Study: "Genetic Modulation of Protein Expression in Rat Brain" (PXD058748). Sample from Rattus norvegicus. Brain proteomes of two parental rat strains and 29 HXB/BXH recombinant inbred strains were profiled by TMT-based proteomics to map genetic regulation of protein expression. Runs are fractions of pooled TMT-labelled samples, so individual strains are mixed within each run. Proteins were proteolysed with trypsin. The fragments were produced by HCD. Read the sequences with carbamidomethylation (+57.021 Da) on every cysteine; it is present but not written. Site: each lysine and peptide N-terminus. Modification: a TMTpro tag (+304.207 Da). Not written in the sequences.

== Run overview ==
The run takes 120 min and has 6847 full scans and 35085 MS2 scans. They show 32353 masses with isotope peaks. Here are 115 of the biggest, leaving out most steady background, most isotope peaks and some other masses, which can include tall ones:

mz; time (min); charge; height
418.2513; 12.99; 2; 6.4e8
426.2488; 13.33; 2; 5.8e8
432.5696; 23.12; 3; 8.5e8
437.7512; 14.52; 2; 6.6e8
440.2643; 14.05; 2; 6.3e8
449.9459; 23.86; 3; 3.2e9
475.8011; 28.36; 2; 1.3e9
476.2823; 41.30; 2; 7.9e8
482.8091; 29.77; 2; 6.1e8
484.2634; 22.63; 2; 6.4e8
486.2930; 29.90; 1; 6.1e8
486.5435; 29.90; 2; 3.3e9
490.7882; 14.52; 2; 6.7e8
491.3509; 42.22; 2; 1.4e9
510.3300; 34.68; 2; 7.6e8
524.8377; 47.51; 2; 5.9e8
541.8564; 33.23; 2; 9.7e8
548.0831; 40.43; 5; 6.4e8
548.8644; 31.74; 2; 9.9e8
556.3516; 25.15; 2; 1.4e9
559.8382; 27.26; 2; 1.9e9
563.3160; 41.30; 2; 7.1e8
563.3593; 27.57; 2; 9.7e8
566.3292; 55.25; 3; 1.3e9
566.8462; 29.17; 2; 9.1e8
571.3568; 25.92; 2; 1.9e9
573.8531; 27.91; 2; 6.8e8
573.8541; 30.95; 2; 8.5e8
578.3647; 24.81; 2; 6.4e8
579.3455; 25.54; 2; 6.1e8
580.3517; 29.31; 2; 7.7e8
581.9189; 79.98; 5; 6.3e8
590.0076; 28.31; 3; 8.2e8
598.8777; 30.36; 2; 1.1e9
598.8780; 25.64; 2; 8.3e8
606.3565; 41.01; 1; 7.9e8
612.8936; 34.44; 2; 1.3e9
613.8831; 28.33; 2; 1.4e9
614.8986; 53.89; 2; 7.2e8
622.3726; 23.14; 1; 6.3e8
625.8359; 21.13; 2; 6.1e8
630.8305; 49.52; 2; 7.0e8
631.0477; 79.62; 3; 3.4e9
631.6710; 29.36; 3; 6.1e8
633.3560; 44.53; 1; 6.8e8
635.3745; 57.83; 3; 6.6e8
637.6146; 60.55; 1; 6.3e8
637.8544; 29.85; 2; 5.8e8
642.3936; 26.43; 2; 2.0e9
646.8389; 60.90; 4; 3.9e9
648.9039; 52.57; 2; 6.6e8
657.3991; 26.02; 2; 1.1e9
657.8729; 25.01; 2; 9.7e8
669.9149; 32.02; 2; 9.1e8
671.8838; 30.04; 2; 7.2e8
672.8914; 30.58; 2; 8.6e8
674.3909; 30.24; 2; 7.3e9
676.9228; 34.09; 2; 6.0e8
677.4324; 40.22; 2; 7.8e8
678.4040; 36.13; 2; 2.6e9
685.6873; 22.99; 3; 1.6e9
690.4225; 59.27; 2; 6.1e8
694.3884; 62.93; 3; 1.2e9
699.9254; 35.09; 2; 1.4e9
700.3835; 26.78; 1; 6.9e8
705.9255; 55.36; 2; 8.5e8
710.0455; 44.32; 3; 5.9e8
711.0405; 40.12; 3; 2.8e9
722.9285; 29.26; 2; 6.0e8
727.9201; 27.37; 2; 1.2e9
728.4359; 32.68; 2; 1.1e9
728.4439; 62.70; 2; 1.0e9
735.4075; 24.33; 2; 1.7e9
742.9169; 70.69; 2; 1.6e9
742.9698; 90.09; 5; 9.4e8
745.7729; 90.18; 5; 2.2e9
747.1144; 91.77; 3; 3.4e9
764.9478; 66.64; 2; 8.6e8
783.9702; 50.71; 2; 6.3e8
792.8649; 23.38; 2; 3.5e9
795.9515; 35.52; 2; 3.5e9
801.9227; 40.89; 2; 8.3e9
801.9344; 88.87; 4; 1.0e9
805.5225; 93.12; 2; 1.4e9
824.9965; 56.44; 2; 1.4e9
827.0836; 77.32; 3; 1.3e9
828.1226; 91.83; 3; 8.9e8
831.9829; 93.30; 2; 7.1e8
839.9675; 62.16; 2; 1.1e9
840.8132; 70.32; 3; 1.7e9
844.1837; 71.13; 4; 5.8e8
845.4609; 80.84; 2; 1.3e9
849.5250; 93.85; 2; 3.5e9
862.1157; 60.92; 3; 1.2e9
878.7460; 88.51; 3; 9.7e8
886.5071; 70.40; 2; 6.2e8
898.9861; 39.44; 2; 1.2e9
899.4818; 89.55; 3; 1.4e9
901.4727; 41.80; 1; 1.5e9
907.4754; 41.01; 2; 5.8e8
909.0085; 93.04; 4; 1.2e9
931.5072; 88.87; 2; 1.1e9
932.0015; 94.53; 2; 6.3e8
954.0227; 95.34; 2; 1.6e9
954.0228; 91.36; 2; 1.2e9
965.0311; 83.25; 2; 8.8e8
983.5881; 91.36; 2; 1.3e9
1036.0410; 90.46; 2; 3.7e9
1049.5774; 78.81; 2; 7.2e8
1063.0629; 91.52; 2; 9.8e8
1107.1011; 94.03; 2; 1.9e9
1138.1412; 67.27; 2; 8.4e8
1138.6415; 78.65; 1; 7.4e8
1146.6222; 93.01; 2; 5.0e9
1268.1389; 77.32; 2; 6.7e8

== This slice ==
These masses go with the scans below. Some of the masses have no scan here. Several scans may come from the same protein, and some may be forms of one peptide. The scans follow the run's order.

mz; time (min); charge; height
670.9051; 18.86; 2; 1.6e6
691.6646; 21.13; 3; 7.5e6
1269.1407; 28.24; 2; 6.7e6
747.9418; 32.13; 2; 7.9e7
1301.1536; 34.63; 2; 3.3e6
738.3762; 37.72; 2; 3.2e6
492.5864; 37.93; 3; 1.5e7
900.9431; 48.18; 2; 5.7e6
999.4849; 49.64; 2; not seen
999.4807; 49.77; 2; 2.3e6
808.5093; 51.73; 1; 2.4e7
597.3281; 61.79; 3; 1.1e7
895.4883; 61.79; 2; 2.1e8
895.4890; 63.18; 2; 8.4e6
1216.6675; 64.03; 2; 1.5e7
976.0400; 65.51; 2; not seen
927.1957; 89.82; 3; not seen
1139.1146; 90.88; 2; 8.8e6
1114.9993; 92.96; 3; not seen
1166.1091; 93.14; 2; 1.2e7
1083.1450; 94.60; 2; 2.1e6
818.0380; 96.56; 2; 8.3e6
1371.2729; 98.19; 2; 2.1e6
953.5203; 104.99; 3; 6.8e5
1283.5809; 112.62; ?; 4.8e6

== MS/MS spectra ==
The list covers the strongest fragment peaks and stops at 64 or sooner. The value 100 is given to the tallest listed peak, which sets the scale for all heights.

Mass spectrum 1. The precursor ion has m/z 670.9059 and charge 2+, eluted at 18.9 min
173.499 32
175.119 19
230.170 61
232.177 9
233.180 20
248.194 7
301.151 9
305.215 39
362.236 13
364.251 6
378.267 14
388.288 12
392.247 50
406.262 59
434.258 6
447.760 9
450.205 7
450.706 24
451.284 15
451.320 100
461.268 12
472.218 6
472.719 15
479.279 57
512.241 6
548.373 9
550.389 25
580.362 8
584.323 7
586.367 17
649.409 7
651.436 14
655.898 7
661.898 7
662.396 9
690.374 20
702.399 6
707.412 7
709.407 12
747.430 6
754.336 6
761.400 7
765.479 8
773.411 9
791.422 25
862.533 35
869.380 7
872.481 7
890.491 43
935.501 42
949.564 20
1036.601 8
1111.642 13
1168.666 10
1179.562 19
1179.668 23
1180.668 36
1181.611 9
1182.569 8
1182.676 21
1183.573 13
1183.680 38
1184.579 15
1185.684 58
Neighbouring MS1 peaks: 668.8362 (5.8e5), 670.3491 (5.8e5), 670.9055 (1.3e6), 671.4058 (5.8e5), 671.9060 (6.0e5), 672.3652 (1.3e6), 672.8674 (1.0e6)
Explained peaks: 451.320 y_1, 550.389 y_2, 651.436 y_3, 765.479 y_4, 862.533 y_5, 949.564 y_6, 392.247 b_1, 479.279 b_2, 690.374 b_4, 791.422 b_5, 890.491 b_6, 461.268 b_2-H2O, 773.411 b_5-H2O, 872.481 b_6-H2O, 364.251 a_1, 451.284 a_2, 661.898 precursor-H2O++, 662.396 precursor-NH3++, 305.215 cleaved tag
Best candidate: SSPNTVK
Est. probability: 95%
Alternative assignments: none found
Source protein: Muscarinic acetylcholine receptor M1 (Chrm1, P08482)

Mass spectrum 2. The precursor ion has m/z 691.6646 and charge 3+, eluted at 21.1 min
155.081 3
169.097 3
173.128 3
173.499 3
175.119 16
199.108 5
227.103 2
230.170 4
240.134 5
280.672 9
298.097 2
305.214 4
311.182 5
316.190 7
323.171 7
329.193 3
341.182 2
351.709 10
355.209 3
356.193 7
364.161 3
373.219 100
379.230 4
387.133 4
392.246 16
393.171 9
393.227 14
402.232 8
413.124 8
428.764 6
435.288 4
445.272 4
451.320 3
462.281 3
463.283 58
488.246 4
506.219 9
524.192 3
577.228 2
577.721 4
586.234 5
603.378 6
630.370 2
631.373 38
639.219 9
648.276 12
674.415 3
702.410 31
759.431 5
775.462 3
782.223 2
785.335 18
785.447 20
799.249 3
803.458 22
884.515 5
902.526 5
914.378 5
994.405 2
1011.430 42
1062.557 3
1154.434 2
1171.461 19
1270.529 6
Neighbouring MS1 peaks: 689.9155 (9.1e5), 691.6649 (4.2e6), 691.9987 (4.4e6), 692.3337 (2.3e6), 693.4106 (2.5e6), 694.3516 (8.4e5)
Explained peaks: 175.119 y_1, 373.219 y_3, 488.246 y_4, 648.276 y_5, 785.335 y_6, 393.171 y_6++, 914.378 y_7, 1011.430 y_8, 506.219 y_8++, 1171.461 y_9, 586.234 y_9++, 1270.529 y_10, 392.246 b_1, 463.283 b_2, 631.373 b_4, 702.410 b_5, 803.458 b_6, 902.526 b_7, 1062.557 b_8, 355.209 y_3-H2O, 356.193 y_3-NH3, 994.405 y_8-NH3, 1154.434 y_9-NH3, 577.228 y_9-H2O++, 577.721 y_9-NH3++, 445.272 b_2-H2O, 785.447 b_6-H2O, 884.515 b_7-H2O, 435.288 a_2, 603.378 a_4, 674.415 a_5, 775.462 a_6, 169.097 internal AP, 199.108 internal PT, 227.103 internal PE, 240.134 internal APA, 298.097 internal HC, 341.182 internal PAAT, 364.161 internal PEH, 387.133 internal CPE, 413.124 internal HCD, 524.192 internal CPEH, 639.219 internal PEHCD, 305.214 cleaved tag
Best candidate: SAPAATVCPEHCDPTR
Est. probability: 99%
Alternative assignments: none found
Source protein: Serine protease HTRA1 (Htra1, Q9QZK5)

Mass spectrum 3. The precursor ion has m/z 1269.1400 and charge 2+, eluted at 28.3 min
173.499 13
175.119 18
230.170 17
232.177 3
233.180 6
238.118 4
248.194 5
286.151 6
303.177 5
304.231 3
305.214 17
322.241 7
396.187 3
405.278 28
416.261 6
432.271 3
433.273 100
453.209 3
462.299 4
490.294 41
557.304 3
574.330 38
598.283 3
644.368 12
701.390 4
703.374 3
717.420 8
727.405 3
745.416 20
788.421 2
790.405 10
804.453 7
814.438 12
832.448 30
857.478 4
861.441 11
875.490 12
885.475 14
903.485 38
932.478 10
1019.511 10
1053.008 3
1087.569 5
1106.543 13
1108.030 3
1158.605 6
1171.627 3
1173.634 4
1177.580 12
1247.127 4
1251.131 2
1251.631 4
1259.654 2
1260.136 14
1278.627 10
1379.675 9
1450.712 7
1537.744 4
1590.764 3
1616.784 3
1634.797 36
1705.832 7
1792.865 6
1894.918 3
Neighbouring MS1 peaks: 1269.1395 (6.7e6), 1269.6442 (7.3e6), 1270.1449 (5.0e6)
Explained peaks: 175.119 y_1, 303.177 y_2, 416.261 y_3, 574.330 y_5, 703.374 y_6, 790.405 y_7, 861.441 y_8, 932.478 y_9, 1019.511 y_10, 1106.543 y_11, 1177.580 y_12, 1278.627 y_13, 1379.675 y_14, 1450.712 y_15, 1537.744 y_16, 1634.797 y_17, 1705.832 y_18, 1792.865 y_19, 1053.008 y_23++, 433.273 b_1, 490.294 b_2, 644.368 b_4, 745.416 b_5, 832.448 b_6, 903.485 b_7, 1087.569 b_9, 1158.605 b_10, 1259.654 b_11, 286.151 y_2-NH3, 557.304 y_5-NH3, 1616.784 y_17-H2O, 727.405 b_5-H2O, 814.438 b_6-H2O, 885.475 b_7-H2O, 405.278 a_1, 462.299 a_2, 717.420 a_5, 804.453 a_6, 875.490 a_7, 1260.136 precursor-H2O++, 305.214 cleaved tag
Best candidate: QGPGTSAPSATTASSAASEGTLQR
Est. probability: 99%
Alternative assignments: none found
Source protein: Dual specificity protein phosphatase 15 (Dusp15, B4F7B7)

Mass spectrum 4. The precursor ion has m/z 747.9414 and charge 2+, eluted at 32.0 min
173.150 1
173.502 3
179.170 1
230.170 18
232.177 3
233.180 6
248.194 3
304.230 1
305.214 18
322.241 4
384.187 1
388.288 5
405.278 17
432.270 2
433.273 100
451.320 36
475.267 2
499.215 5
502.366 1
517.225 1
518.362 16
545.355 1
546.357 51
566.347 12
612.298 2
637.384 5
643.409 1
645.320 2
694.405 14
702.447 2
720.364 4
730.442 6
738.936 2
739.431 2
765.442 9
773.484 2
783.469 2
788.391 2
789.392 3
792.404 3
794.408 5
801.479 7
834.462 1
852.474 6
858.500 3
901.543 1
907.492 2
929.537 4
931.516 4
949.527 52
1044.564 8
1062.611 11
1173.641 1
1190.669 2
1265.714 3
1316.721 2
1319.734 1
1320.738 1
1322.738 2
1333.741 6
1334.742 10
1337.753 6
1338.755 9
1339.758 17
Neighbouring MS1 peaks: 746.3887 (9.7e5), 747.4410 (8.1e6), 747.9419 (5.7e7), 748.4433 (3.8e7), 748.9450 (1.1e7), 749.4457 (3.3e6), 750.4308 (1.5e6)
Explained peaks: 451.320 y_1, 566.347 y_2, 637.384 y_3, 694.405 y_4, 765.442 y_5, 852.474 y_6, 949.527 y_7, 475.267 y_7++, 1062.611 y_8, 433.273 b_1, 546.357 b_2, 643.409 b_3, 730.442 b_4, 801.479 b_5, 858.500 b_6, 929.537 b_7, 1044.564 b_8, 834.462 y_6-H2O, 931.516 y_7-H2O, 783.469 b_5-H2O, 405.278 a_1, 518.362 a_2, 702.447 a_4, 773.484 a_5, 901.543 a_7, 738.936 precursor-H2O++, 739.431 precursor-NH3++, 384.187 internal PSAGA, 499.215 internal PSAGAD, 305.214 cleaved tag
Best candidate: QLPSAGADK
Est. probability: 99%
Alternative assignments: none found
Source protein: Alpha-endosulfine (Ensa, P60841)

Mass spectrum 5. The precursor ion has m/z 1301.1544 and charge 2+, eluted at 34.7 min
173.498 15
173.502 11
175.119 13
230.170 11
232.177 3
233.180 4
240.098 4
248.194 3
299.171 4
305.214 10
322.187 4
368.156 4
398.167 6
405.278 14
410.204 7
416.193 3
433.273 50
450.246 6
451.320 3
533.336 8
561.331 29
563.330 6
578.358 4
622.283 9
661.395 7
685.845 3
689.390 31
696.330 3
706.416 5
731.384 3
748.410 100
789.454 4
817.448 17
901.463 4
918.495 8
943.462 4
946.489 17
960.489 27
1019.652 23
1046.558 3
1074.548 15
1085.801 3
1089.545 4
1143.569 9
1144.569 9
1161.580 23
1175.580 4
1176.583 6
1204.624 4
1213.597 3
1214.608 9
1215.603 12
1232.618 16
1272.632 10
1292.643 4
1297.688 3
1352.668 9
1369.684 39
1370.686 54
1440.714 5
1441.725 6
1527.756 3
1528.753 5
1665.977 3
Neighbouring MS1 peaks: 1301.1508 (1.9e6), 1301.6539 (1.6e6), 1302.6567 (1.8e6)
Explained peaks: 175.119 y_1, 322.187 y_2, 450.246 y_3, 563.330 y_4, 748.410 y_6, 960.489 y_8, 1175.580 y_10, 1272.632 y_11, 1369.684 y_12, 1440.714 y_13, 1527.756 y_14, 433.273 b_1, 561.331 b_2, 689.390 b_3, 817.448 b_4, 946.489 b_5, 1074.548 b_6, 1161.580 b_7, 1232.618 b_8, 731.384 y_6-NH3, 943.462 y_8-NH3, 1352.668 y_12-NH3, 1143.569 b_7-H2O, 1214.608 b_8-H2O, 405.278 a_1, 533.336 a_2, 661.395 a_3, 789.454 a_4, 918.495 a_5, 1046.558 a_6, 1204.624 a_8, 1292.643 precursor-NH3++, 299.171 internal GQL, 398.167 internal QPDG, 410.204 internal PPSQ, 622.283 internal PPSQPD, 305.214 cleaved tag, 1144.569 b_7-H2O isotope, 1176.583 y_10 isotope, 1215.603 b_8-H2O isotope, 1370.686 y_12 isotope, 1441.725 y_13 isotope, 1528.753 y_14 isotope
Best candidate: QQQQEQSAPPSQPDGQLQFR
Est. probability: 99%
Alternative assignments: none found
Source protein: Nucleobindin-1 (Nucb1, Q63083)

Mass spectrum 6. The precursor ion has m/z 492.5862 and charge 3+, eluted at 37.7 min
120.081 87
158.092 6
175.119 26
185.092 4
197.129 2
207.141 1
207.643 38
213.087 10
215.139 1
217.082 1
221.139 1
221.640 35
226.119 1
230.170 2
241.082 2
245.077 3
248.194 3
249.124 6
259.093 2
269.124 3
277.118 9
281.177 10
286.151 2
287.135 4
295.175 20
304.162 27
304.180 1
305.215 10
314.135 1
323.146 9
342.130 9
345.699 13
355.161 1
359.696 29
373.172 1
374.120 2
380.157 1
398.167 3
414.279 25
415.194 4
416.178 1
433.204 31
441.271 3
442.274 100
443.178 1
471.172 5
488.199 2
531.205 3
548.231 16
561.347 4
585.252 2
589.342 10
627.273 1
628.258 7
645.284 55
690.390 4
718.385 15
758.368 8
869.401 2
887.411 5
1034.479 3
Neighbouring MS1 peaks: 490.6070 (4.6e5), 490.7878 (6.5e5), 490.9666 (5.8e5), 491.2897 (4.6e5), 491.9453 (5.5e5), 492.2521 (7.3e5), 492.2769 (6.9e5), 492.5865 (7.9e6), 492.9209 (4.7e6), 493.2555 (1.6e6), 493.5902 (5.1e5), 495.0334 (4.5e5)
Explained peaks: 175.119 y_1, 304.162 y_2, 433.204 y_3, 548.231 y_4, 645.284 y_5, 323.146 y_5++, 758.368 y_6, 887.411 y_7, 1034.479 y_8, 442.274 b_1, 221.640 b_1++, 589.342 b_2, 295.175 b_2++, 718.385 b_3, 359.696 b_3++, 158.092 y_1-NH3, 286.151 y_2-H2O, 287.135 y_2-NH3, 415.194 y_3-H2O, 416.178 y_3-NH3, 531.205 y_4-NH3, 627.273 y_5-H2O, 628.258 y_5-NH3, 869.401 y_7-H2O, 414.279 a_1, 561.347 a_2, 690.390 a_3, 185.092 internal PD-CO, 213.087 internal PD, 217.082 internal DE-CO, 241.082 internal EE-H2O, 245.077 internal DE, 249.124 internal FE-CO, 259.093 internal EE, 277.118 internal FE, 342.130 internal PDE, 374.120 internal DEE, 471.172 internal PDEE, 120.081 imm. F, 305.215 cleaved tag
Best candidate: HFEIPDEER
Est. probability: 99%
Alternative assignments: none found
Source protein: Inositol polyphosphate 5-phosphatase OCRL (Ocrl, D3ZGS3)

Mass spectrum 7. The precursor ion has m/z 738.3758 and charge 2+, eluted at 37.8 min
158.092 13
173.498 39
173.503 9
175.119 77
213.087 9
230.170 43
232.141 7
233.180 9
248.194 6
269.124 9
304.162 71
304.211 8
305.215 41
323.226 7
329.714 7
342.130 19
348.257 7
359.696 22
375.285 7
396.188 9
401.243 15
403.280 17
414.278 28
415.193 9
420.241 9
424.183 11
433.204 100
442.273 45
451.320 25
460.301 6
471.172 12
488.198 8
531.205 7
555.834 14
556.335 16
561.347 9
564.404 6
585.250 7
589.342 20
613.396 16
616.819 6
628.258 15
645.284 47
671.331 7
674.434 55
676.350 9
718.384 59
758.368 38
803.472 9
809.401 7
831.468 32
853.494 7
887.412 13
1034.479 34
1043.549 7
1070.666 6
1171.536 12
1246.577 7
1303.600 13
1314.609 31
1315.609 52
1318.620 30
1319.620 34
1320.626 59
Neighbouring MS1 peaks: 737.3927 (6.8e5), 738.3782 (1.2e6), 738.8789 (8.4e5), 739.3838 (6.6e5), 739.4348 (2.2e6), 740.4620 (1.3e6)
Same neutral mass as scan 6, at another charge and at about the same time. Recurring here: scan 6's b_3, y_1, y_2, y_3, y_5, y_6, y_7 and y_8.
Explained peaks: 175.119 y_1, 304.162 y_2, 433.204 y_3, 645.284 y_5, 758.368 y_6, 887.412 y_7, 1034.479 y_8, 442.273 b_1, 589.342 b_2, 718.384 b_3, 831.468 b_4, 1043.549 b_6, 158.092 y_1-NH3, 415.193 y_3-H2O, 531.205 y_4-NH3, 628.258 y_5-NH3, 414.278 a_1, 561.347 a_2, 803.472 a_4, 213.087 internal PD, 342.130 internal PDE, 471.172 internal PDEE, 305.215 cleaved tag
Best candidate: HFEIPDEER
Est. probability: 99%
Alternative assignments: none found
Source protein: Inositol polyphosphate 5-phosphatase OCRL (Ocrl, D3ZGS3)

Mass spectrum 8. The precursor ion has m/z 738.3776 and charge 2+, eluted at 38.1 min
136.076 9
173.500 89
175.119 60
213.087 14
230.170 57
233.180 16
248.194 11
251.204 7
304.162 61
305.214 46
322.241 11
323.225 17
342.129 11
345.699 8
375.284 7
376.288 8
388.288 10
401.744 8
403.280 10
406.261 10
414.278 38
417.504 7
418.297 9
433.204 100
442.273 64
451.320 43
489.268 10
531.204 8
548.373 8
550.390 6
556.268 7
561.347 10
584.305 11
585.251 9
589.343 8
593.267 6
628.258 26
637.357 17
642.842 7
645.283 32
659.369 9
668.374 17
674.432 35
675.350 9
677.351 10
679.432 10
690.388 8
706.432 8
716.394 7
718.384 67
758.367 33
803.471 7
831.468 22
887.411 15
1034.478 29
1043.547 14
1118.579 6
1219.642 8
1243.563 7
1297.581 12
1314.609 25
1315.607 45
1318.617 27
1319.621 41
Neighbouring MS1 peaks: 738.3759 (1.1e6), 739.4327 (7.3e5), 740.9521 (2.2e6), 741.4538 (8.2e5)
The same precursor as scan 7 and at about the same time. The peaks in common include that scan's b_6, y_1, y_2, y_3, y_5, y_6, y_7 and y_8.
Explained peaks: 175.119 y_1, 304.162 y_2, 433.204 y_3, 645.283 y_5, 758.367 y_6, 887.411 y_7, 1034.478 y_8, 442.273 b_1, 589.343 b_2, 718.384 b_3, 831.468 b_4, 1043.547 b_6, 531.204 y_4-NH3, 628.258 y_5-NH3, 414.278 a_1, 561.347 a_2, 690.388 a_3, 803.471 a_4, 213.087 internal PD, 342.129 internal PDE, 305.214 cleaved tag
Best candidate: HFEIPDEER
Est. probability: 99%
Alternative assignments: none found
Source protein: Inositol polyphosphate 5-phosphatase OCRL (Ocrl, D3ZGS3)

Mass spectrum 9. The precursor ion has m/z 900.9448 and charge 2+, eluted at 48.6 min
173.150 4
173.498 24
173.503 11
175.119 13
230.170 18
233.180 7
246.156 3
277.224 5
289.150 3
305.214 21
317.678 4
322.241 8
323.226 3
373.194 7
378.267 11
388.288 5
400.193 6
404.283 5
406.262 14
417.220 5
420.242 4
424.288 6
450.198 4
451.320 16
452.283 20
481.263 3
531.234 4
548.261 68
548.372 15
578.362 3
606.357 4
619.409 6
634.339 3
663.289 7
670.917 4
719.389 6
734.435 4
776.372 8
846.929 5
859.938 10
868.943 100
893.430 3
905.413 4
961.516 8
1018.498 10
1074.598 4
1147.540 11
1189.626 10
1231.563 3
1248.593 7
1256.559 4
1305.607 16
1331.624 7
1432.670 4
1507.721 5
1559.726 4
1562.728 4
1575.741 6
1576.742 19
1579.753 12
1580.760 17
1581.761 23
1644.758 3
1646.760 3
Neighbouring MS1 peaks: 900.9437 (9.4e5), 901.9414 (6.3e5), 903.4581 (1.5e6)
Explained peaks: 175.119 y_1, 417.220 y_3, 548.261 y_4, 663.289 y_5, 776.372 y_6, 905.413 y_7, 1018.498 y_8, 1147.540 y_9, 1248.593 y_10, 406.262 b_1, 400.193 y_3-NH3, 531.234 y_4-NH3, 1231.563 y_10-NH3, 1331.624 y_11-CH4SO, 719.389 b_4-CH4SO, 961.516 b_6-CH4SO, 1074.598 b_7-CH4SO, 1189.626 b_8-CH4SO, 378.267 a_1, 868.943 precursor-CH4SO++, 305.214 cleaved tag
Best candidate: TM[Oxidation]TELEIDMNQR
Est. probability: 99%
Alternative assignments: none found
Source protein: Ubiquitin carboxyl-terminal hydrolase (Usp5, A6ILL7)

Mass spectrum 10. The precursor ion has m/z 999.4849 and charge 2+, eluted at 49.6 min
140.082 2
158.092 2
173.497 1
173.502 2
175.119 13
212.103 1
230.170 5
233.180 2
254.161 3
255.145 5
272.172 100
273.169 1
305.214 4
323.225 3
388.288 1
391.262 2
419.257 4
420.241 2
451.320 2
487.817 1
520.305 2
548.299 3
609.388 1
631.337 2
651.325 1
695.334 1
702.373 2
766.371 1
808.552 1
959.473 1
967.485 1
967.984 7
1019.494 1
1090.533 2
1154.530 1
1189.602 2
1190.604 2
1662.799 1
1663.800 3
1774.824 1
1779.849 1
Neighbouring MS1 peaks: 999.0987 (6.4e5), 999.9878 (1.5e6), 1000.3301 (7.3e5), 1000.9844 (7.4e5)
Explained peaks: 175.119 y_1, 272.172 y_2, 419.257 b_1, 548.299 b_2, 695.334 b_3, 766.371 b_4, 1154.530 b_8, 158.092 y_1-NH3, 254.161 y_2-H2O, 255.145 y_2-NH3, 631.337 b_3-CH4SO, 702.373 b_4-CH4SO, 1019.494 b_7-CH4SO, 1090.533 b_8-CH4SO, 1189.602 b_9-CH4SO, 1662.799 b_14-CH4SO, 391.262 a_1, 520.305 a_2, 967.485 precursor-CH4SO++, 305.214 cleaved tag, 1190.604 b_9-CH4SO isotope
Best candidate: NEM[Oxidation]ATSEAVMGLGDPR
Est. probability: 90%
Alternative assignments: none found
Source protein: Gamma-aminobutyric acid receptor subunit beta-2 (Gabrb2, P63138)

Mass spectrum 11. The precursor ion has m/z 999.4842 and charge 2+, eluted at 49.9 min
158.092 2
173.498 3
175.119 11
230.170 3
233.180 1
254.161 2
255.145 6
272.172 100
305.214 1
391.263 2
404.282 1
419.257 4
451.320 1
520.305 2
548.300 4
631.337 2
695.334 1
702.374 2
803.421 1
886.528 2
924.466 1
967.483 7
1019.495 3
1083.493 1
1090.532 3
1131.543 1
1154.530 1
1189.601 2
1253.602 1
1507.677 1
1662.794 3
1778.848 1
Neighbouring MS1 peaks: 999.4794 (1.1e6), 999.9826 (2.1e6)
Same precursor as scan 10 and at about the same time. The peaks in common include scan 10's b_1, b_2, b_3, b_8, y_1 and y_2.
Explained peaks: 175.119 y_1, 272.172 y_2, 1131.543 y_11, 419.257 b_1, 548.300 b_2, 695.334 b_3, 1083.493 b_7, 1154.530 b_8, 1253.602 b_9, 158.092 y_1-NH3, 254.161 y_2-H2O, 255.145 y_2-NH3, 631.337 b_3-CH4SO, 702.374 b_4-CH4SO, 803.421 b_5-CH4SO, 1019.495 b_7-CH4SO, 1090.532 b_8-CH4SO, 1189.601 b_9-CH4SO, 1662.794 b_14-CH4SO, 391.263 a_1, 520.305 a_2, 967.483 precursor-CH4SO++, 305.214 cleaved tag
Best candidate: NEM[Oxidation]ATSEAVMGLGDPR
Est. probability: 99%
Alternative assignments: none found
Source protein: Gamma-aminobutyric acid receptor subunit beta-2 (Gabrb2, P63138)

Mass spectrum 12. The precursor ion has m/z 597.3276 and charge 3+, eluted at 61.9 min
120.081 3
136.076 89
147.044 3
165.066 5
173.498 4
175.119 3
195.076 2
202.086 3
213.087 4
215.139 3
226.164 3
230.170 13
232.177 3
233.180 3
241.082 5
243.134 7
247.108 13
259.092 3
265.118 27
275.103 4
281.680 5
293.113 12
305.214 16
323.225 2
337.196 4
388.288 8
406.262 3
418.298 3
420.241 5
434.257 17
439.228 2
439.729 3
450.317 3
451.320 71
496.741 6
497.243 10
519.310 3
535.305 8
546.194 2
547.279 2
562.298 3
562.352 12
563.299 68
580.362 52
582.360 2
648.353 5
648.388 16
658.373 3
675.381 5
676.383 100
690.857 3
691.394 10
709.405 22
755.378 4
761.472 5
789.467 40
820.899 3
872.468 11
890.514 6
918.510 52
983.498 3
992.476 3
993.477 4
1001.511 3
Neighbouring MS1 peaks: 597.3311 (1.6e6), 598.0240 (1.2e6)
Explained peaks: 451.320 y_1, 226.164 y_1++, 580.362 y_2, 709.405 y_3, 872.468 y_4, 1001.511 y_5, 434.257 b_1, 563.299 b_2, 676.383 b_3, 789.467 b_4, 918.510 b_5, 562.352 y_2-H2O, 281.680 y_2-H2O++, 691.394 y_3-H2O, 983.498 y_5-H2O, 658.373 b_3-H2O, 406.262 a_1, 535.305 a_2, 648.388 a_3, 761.472 a_4, 890.514 a_5, 215.139 internal EL-CO, 241.082 internal EE-H2O, 243.134 internal EL, 259.092 internal EE, 265.118 internal EY-CO, 275.103 internal EY-H2O, 293.113 internal EY, 136.076 imm. Y, 305.214 cleaved tag
Best candidate: EELLEYEEK
Est. probability: 99%
Alternative assignments: none found
Source protein: Ubiquitin carboxyl-terminal hydrolase (Usp5, A6ILL7)

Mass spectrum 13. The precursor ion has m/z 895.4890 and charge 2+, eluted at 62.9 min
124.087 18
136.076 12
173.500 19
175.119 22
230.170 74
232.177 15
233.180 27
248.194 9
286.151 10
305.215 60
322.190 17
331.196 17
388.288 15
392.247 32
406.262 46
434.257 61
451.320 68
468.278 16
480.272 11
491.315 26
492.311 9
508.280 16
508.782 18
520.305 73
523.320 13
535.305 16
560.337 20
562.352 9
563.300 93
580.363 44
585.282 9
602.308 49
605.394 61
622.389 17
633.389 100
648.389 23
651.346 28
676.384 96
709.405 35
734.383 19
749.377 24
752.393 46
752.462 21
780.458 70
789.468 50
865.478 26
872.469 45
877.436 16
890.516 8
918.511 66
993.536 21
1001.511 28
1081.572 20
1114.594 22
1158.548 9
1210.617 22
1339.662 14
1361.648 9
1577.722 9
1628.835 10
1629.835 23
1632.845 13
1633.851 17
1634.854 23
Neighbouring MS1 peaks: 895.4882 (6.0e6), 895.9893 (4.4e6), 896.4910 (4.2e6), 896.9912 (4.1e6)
Same neutral mass as scan 12, in a different charge state. The peaks in common include that scan's b_3, b_4, b_5, y_1, y_2, y_3, y_4 and y_5.
Explained peaks: 451.320 y_1, 580.363 y_2, 709.405 y_3, 872.469 y_4, 1001.511 y_5, 1114.594 y_6, 434.257 b_1, 563.300 b_2, 676.384 b_3, 789.468 b_4, 918.511 b_5, 1081.572 b_6, 1210.617 b_7, 1339.662 b_8, 562.352 y_2-H2O, 406.262 a_1, 535.305 a_2, 648.389 a_3, 890.516 a_5, 136.076 imm. Y, 305.215 cleaved tag
Best candidate: EELLEYEEK
Est. probability: 99%
Alternative assignments: none found
Source protein: Ubiquitin carboxyl-terminal hydrolase (Usp5, A6ILL7)

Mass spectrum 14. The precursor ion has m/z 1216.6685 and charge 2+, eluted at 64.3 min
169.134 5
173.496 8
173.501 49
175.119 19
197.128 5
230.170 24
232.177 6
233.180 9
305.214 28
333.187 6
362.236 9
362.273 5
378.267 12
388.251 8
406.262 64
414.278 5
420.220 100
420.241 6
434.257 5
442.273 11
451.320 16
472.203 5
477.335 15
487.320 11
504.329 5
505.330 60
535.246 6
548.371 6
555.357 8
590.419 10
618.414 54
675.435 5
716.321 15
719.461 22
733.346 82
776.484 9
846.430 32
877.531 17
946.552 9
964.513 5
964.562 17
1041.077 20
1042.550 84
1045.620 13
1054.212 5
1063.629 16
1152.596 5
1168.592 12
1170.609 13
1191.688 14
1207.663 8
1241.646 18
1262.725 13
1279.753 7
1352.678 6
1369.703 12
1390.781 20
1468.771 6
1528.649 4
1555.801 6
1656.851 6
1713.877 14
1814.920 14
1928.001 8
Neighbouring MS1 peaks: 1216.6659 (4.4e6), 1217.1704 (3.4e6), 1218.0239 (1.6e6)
Explained peaks: 175.119 y_1, 333.187 y_3, 420.220 y_4, 535.246 y_5, 733.346 y_7, 846.430 y_8, 1042.550 y_10, 1170.609 y_11, 1241.646 y_12, 1369.703 y_13, 1468.771 y_14, 1555.801 y_15, 1656.851 y_16, 1713.877 y_17, 1814.920 y_18, 1928.001 y_19, 964.513 y_19++, 406.262 b_1, 505.330 b_2, 618.414 b_3, 719.461 b_4, 776.484 b_5, 877.531 b_6, 964.562 b_7, 1063.629 b_8, 1191.688 b_9, 1262.725 b_10, 1390.781 b_11, 716.321 y_7-NH3, 1152.596 y_11-H2O, 1352.678 y_13-NH3, 487.320 b_2-H2O, 946.552 b_7-H2O, 1045.620 b_8-H2O, 378.267 a_1, 477.335 a_2, 590.419 a_3, 1207.663 precursor-H2O++, 169.134 internal PV-CO, 197.128 internal PV, 472.203 internal PTDSA, 305.214 cleaved tag
Best candidate: TVLTGTSVQAQPVLPTDSASR
Est. probability: 99%
Alternative assignments: none found
Source protein: Brevican core protein (Bcan, A6J642)

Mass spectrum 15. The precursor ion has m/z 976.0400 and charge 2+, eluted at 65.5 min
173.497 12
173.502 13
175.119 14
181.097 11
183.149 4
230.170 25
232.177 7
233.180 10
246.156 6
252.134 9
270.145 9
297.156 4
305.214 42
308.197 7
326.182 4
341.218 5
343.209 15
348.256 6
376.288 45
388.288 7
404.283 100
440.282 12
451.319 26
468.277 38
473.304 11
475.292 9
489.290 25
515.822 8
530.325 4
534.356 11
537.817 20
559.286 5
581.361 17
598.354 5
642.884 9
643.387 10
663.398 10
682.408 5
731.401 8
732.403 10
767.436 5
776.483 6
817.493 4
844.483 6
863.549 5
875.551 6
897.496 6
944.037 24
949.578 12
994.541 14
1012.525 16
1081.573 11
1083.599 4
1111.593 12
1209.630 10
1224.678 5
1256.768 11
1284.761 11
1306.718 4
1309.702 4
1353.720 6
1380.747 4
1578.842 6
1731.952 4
Explained peaks: 451.319 y_1, 598.354 y_2, 468.277 b_1, 581.361 b_2, 682.408 b_3, 897.496 b_5, 1012.525 b_6, 1111.593 b_7, 1224.678 b_8, 1353.720 b_9, 534.356 y_2-CH4SO, 663.398 y_3-CH4SO, 776.483 y_4-CH4SO, 875.551 y_5-CH4SO, 1306.718 y_9-CH4SO, 440.282 a_1, 1083.599 a_7, 944.037 precursor-CH4SO++, 305.214 cleaved tag
Best candidate: YITNTDVLEM[Oxidation]K
Est. probability: 99%
Alternative assignments: none found
Source protein: Transmembrane emp24 domain-containing protein 5 (Tmed5, Q6AXN3)

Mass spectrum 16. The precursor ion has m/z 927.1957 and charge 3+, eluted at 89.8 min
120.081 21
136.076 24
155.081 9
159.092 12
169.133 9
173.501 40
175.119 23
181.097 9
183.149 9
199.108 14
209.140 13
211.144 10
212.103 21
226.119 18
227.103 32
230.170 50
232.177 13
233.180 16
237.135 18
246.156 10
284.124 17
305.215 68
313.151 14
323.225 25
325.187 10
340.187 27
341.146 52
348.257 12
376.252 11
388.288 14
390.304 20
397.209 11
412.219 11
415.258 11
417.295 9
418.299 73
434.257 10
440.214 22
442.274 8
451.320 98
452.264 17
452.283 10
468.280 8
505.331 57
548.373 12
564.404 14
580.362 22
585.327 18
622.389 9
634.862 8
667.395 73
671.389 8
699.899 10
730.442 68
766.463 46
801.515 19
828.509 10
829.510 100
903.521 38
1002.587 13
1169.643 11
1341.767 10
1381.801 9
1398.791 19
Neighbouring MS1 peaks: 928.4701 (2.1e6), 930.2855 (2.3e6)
Explained peaks: 451.320 y_1, 580.362 y_2, 667.395 y_3, 766.463 y_4, 903.521 y_5, 452.264 y_5++, 1002.587 y_6, 1341.767 y_9, 671.389 y_9++, 1398.791 y_10, 699.899 y_10++, 418.299 b_1, 505.331 b_2, 730.442 b_4, 829.510 b_5, 1169.643 b_8, 1381.801 b_10, 390.304 a_1, 801.515 a_5, 155.081 internal GP, 199.108 internal PE-CO, 209.140 internal VH-CO, 212.103 internal PN, 226.119 internal PQ, 227.103 internal PE, 237.135 internal VH, 284.124 internal GPE, 313.151 internal SPQ, 325.187 internal PQV, 340.187 internal PEL, 341.146 internal PNE, 397.209 internal LGPE, 412.219 internal SPQV, 440.214 internal VPNE, 305.215 cleaved tag
Best candidate: ISPQVPNEVLGPELVHVSEK
Est. probability: 99%
Alternative assignments: none found
Source protein: Disks large homolog 1 (Dlg1, Q62696)

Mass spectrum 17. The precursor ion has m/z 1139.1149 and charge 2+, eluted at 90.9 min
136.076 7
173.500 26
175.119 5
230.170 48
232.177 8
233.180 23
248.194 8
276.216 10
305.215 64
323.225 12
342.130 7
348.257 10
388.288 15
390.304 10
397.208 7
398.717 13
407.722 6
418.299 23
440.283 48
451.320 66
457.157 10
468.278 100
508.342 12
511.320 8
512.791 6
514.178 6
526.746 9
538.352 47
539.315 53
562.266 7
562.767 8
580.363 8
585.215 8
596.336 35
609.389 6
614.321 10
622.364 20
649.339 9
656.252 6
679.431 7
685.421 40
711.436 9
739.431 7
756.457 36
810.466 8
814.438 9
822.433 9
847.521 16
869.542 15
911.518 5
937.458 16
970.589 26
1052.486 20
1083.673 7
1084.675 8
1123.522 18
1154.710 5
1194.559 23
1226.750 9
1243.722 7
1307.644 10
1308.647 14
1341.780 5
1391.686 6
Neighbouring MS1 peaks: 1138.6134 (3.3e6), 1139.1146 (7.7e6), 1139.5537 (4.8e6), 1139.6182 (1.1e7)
Explained peaks: 451.320 y_1, 538.352 y_2, 685.421 y_3, 756.457 y_4, 869.542 y_5, 970.589 y_6, 1083.673 y_7, 1154.710 y_8, 468.278 b_1, 539.315 b_2, 596.336 b_3, 822.433 b_5, 937.458 b_6, 1052.486 b_7, 1123.522 b_8, 1194.559 b_9, 1307.644 b_10, 739.431 y_4-NH3, 440.283 a_1, 511.320 a_2, 342.130 internal PED, 457.157 internal PEDD, 136.076 imm. Y, 305.215 cleaved tag, 1084.675 y_7 isotope, 1308.647 b_10 isotope
Best candidate: YAGPEDDAAITLAFSK
Est. probability: 99%
Alternative assignments: none found
Source protein: DNA topoisomerase 2 (Top2b, A0A8I5Y7L4)

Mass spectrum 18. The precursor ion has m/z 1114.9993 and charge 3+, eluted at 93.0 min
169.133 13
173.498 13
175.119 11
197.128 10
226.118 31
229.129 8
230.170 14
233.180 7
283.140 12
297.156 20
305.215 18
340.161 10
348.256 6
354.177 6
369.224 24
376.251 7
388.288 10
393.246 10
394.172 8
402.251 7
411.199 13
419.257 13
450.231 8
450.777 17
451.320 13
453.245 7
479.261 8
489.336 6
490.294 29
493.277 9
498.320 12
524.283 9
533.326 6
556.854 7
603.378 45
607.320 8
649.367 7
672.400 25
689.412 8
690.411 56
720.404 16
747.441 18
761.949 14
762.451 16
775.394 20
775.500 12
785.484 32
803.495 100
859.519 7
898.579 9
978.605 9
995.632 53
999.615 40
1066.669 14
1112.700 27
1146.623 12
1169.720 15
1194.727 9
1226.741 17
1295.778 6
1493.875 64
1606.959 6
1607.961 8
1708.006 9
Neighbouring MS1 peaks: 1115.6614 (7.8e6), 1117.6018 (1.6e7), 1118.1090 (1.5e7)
Explained peaks: 175.119 y_1, 369.224 y_3, 898.579 y_5, 995.632 y_6, 498.320 y_6++, 1066.669 y_7, 1194.727 y_8, 1295.778 y_9, 1493.875 y_11, 747.441 y_11++, 1606.959 y_12, 1708.006 y_13, 419.257 b_1, 490.294 b_2, 603.378 b_3, 690.411 b_4, 803.495 b_5, 999.615 b_7, 1112.700 b_8, 1169.720 b_9, 1226.741 b_10, 978.605 y_6-NH3, 672.400 b_4-H2O, 785.484 b_5-H2O, 775.500 a_5, 169.133 internal PV-CO, 197.128 internal PV, 226.118 internal PQ, 283.140 internal GPQ, 297.156 internal PQA, 340.161 internal GGPQ, 354.177 internal GPQA, 305.215 cleaved tag, 1607.961 y_12 isotope
Best candidate: NAISLPVIGGPQALTLPTTQAPPKPPR
Est. probability: 99%
Alternative assignments: none found
Source protein: Cdc42 effector protein 2 (Cdc42ep2, Q5PQP4)

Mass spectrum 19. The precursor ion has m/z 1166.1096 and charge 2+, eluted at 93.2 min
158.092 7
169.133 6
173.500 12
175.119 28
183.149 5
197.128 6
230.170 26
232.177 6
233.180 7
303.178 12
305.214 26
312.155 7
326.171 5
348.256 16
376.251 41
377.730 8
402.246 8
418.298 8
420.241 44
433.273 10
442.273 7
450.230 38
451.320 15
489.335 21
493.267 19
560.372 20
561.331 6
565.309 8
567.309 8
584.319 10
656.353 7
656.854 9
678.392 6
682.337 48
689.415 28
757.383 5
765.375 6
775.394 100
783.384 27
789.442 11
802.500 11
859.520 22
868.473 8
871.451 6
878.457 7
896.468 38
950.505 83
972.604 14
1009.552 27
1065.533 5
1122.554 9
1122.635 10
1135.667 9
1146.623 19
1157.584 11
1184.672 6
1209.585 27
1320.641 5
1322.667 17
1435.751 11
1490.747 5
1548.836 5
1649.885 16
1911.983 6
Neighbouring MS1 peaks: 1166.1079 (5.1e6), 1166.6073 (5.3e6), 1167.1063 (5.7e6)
Explained peaks: 175.119 y_1, 303.178 y_3, 402.246 y_4, 565.309 y_5, 678.392 y_6, 950.505 y_9, 1065.533 y_10, 1122.554 y_11, 1209.585 y_12, 1322.667 y_13, 1435.751 y_14, 1548.836 y_15, 1649.885 y_16, 1911.983 y_18, 420.241 b_1, 567.309 b_2, 682.337 b_3, 783.384 b_4, 896.468 b_5, 1009.552 b_6, 1122.635 b_7, 158.092 y_1-NH3, 765.375 b_4-H2O, 878.457 b_5-H2O, 868.473 a_5, 305.214 cleaved tag
Best candidate: DFDTLLLSGDGNTLYVGAR
Est. probability: 99%
Alternative assignments: none found
Source protein: Semaphorin-4A (Sema4a, A6J676)

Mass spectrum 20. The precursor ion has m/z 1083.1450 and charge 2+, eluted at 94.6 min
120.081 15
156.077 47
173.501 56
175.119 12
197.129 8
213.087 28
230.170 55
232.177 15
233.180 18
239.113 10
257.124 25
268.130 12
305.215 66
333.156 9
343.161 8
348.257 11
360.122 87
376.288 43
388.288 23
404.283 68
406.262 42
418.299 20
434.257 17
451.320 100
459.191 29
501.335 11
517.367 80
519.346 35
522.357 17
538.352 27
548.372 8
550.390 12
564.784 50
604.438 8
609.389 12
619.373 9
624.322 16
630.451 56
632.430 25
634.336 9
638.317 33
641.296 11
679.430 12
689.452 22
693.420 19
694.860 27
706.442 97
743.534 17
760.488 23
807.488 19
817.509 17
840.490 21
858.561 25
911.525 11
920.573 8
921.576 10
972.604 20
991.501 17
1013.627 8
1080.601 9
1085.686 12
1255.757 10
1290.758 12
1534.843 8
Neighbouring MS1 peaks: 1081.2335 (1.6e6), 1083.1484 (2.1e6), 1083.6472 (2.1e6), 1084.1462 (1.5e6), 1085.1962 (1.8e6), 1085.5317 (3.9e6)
Explained peaks: 451.320 y_1, 538.352 y_2, 609.389 y_3, 706.442 y_4, 807.488 y_5, 920.573 y_6, 1080.601 y_7, 404.283 b_1, 517.367 b_2, 630.451 b_3, 743.534 b_4, 858.561 b_5, 972.604 b_6, 1085.686 b_7, 376.288 a_1, 343.161 internal IDN, 305.215 cleaved tag
Best candidate: VLIIDNLCLTPASK
Est. probability: 99%
Alternative assignments: none found
Source protein: WD repeat and FYVE domain-containing protein 3 (Wdfy3, A0A8I6A7K7)

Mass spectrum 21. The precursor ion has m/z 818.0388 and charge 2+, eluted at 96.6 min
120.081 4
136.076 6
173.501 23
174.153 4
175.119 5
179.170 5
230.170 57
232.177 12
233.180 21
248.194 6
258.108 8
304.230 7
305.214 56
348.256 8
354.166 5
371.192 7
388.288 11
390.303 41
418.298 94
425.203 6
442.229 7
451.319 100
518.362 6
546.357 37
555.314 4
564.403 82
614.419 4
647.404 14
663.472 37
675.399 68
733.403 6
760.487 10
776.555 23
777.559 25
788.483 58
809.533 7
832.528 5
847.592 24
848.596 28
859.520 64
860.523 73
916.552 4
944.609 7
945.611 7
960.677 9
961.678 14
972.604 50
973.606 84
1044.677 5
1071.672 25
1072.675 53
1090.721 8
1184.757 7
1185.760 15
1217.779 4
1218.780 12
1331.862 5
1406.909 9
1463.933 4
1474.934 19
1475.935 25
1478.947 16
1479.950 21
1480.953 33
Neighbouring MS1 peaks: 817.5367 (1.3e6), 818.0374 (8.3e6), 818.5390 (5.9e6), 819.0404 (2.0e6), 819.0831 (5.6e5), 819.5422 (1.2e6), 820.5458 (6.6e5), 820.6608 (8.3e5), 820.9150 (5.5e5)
Explained peaks: 451.319 y_1, 564.403 y_2, 663.472 y_3, 776.555 y_4, 847.592 y_5, 960.677 y_6, 1217.779 y_8, 418.298 b_1, 546.357 b_2, 675.399 b_3, 788.483 b_4, 859.520 b_5, 972.604 b_6, 1071.672 b_7, 1184.757 b_8, 390.303 a_1, 518.362 a_2, 647.404 a_3, 760.487 a_4, 944.609 a_6, 258.108 internal QE, 371.192 internal QEL, 442.229 internal QELA, 305.214 cleaved tag, 945.611 a_6 isotope
Best candidate: LQELALVLK
Est. probability: 99%
Alternative assignments: none found
Source protein: Transmembrane protein 120A (Tmem120a, Q5HZE2)

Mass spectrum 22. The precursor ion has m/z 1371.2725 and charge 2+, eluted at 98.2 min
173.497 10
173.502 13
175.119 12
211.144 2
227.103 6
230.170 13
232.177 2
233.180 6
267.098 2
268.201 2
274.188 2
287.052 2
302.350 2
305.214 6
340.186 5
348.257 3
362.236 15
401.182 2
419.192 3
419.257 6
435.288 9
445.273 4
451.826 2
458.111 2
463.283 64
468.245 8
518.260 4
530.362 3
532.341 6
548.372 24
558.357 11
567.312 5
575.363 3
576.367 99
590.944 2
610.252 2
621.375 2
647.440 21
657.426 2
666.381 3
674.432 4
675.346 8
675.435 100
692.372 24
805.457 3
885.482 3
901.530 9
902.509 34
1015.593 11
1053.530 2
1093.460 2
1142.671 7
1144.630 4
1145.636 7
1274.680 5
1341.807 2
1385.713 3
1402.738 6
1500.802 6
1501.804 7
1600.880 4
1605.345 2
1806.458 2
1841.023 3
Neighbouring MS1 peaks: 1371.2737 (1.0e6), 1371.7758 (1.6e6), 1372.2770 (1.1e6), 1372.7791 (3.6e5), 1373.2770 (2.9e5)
Explained peaks: 175.119 y_1, 274.188 y_2, 692.372 y_6, 805.457 y_7, 902.509 y_8, 1015.593 y_9, 1144.630 y_10, 1500.802 y_13, 1841.023 y_16, 362.236 b_1, 463.283 b_2, 576.367 b_3, 675.435 b_4, 901.530 b_6, 1142.671 b_8, 675.346 y_6-NH3, 885.482 y_8-NH3, 445.273 b_2-H2O, 558.357 b_3-H2O, 657.426 b_4-H2O, 435.288 a_2, 548.372 a_3, 647.440 a_4, 211.144 internal IP, 227.103 internal PE, 340.186 internal PEL, 419.192 internal PSSF, 468.245 internal PELQ, 518.260 internal PSSFV, 567.312 internal PELQV, 666.381 internal PELQVV, 305.214 cleaved tag, 1501.804 y_13 isotope
Best candidate: GTIVPELQVVQEEIPIPSSFVR
Est. probability: 99%
Alternative assignments: none found
Source protein: Teneurin transmembrane protein 1 (Tenm1, A0ABK0LR19)

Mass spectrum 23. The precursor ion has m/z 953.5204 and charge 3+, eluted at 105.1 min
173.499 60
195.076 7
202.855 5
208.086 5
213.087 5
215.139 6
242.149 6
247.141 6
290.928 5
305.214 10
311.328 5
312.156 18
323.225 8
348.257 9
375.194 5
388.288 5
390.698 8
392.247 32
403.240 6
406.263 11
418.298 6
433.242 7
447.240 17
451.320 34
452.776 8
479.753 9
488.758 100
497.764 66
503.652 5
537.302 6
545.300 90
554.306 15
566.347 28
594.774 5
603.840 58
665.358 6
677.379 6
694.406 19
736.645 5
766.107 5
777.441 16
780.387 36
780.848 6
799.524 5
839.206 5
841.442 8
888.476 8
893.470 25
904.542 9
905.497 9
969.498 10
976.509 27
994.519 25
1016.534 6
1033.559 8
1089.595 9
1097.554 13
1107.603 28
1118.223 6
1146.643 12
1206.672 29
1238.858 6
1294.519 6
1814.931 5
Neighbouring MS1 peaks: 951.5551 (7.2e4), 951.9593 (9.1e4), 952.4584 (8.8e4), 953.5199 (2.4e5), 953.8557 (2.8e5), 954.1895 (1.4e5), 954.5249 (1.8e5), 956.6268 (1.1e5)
Explained peaks: 451.320 y_1, 566.347 y_2, 694.406 y_3, 841.442 y_4, 969.498 y_5, 1097.554 y_6, 406.263 b_1, 537.302 b_2, 665.358 b_3, 780.387 b_4, 893.470 b_5, 994.519 b_6, 1107.603 b_7, 1206.672 b_8, 677.379 y_3-NH3, 777.441 y_4-CH4SO, 905.497 y_5-CH4SO, 1033.559 y_6-CH4SO, 1146.643 y_7-CH4SO, 976.509 b_6-H2O, 1089.595 b_7-H2O, 305.214 cleaved tag
Best candidate: TMQDITLVVETLLQQM[Oxidation]QDK
Est. probability: 99%
Alternative assignments: none found
Source protein: Heat shock factor-binding protein 1 (Hsbp1, Q8K3X8)

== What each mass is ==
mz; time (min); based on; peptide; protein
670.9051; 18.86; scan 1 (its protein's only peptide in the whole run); SSPNTVK; Chrm1 (rests on one peptide)
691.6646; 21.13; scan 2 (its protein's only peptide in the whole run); SAPAATVCPEHCDPTR; Htra1 (rests on one peptide)
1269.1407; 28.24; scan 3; QGPGTSAPSATTASSAASEGTLQR; Dusp15
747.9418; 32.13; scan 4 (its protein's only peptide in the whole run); QLPSAGADK; Ensa (rests on one peptide)
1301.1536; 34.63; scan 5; QQQQEQSAPPSQPDGQLQFR; Nucb1
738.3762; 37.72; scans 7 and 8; HFEIPDEER; Ocrl
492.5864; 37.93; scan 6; HFEIPDEER; Ocrl
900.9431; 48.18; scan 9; TM[Oxidation]TELEIDMNQR; Usp5
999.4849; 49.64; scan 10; NEM[Oxidation]ATSEAVMGLGDPR; Gabrb2
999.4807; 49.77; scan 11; NEM[Oxidation]ATSEAVMGLGDPR; Gabrb2
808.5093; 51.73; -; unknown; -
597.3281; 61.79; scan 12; EELLEYEEK; Usp5
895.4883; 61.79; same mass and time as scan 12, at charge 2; EELLEYEEK; Usp5
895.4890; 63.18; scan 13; EELLEYEEK; Usp5
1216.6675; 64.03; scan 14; TVLTGTSVQAQPVLPTDSASR; Bcan
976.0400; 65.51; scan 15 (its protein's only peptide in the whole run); YITNTDVLEM[Oxidation]K; Tmed5 (rests on one peptide)
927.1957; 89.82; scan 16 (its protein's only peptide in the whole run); ISPQVPNEVLGPELVHVSEK; Dlg1 (rests on one peptide)
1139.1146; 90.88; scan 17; YAGPEDDAAITLAFSK; Top2b
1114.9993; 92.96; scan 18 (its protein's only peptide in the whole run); NAISLPVIGGPQALTLPTTQAPPKPPR; Cdc42ep2 (rests on one peptide)
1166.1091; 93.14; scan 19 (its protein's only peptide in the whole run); DFDTLLLSGDGNTLYVGAR; Sema4a (rests on one peptide)
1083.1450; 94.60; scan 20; VLIIDNLCLTPASK; Wdfy3
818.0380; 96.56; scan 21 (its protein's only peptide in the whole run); LQELALVLK; Tmem120a (rests on one peptide)
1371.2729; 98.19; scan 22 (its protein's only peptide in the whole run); GTIVPELQVVQEEIPIPSSFVR; Tenm1 (rests on one peptide)
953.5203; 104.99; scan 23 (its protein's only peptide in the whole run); TMQDITLVVETLLQQM[Oxidation]QDK; Hsbp1 (rests on one peptide)
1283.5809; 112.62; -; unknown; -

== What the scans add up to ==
- Scans 9, 12 and 13: 2 peptides of Ubiquitin carboxyl-terminal hydrolase (Usp5, A6ILL7). These scans cover residues 292-303 and 500-508 of its 858 residues.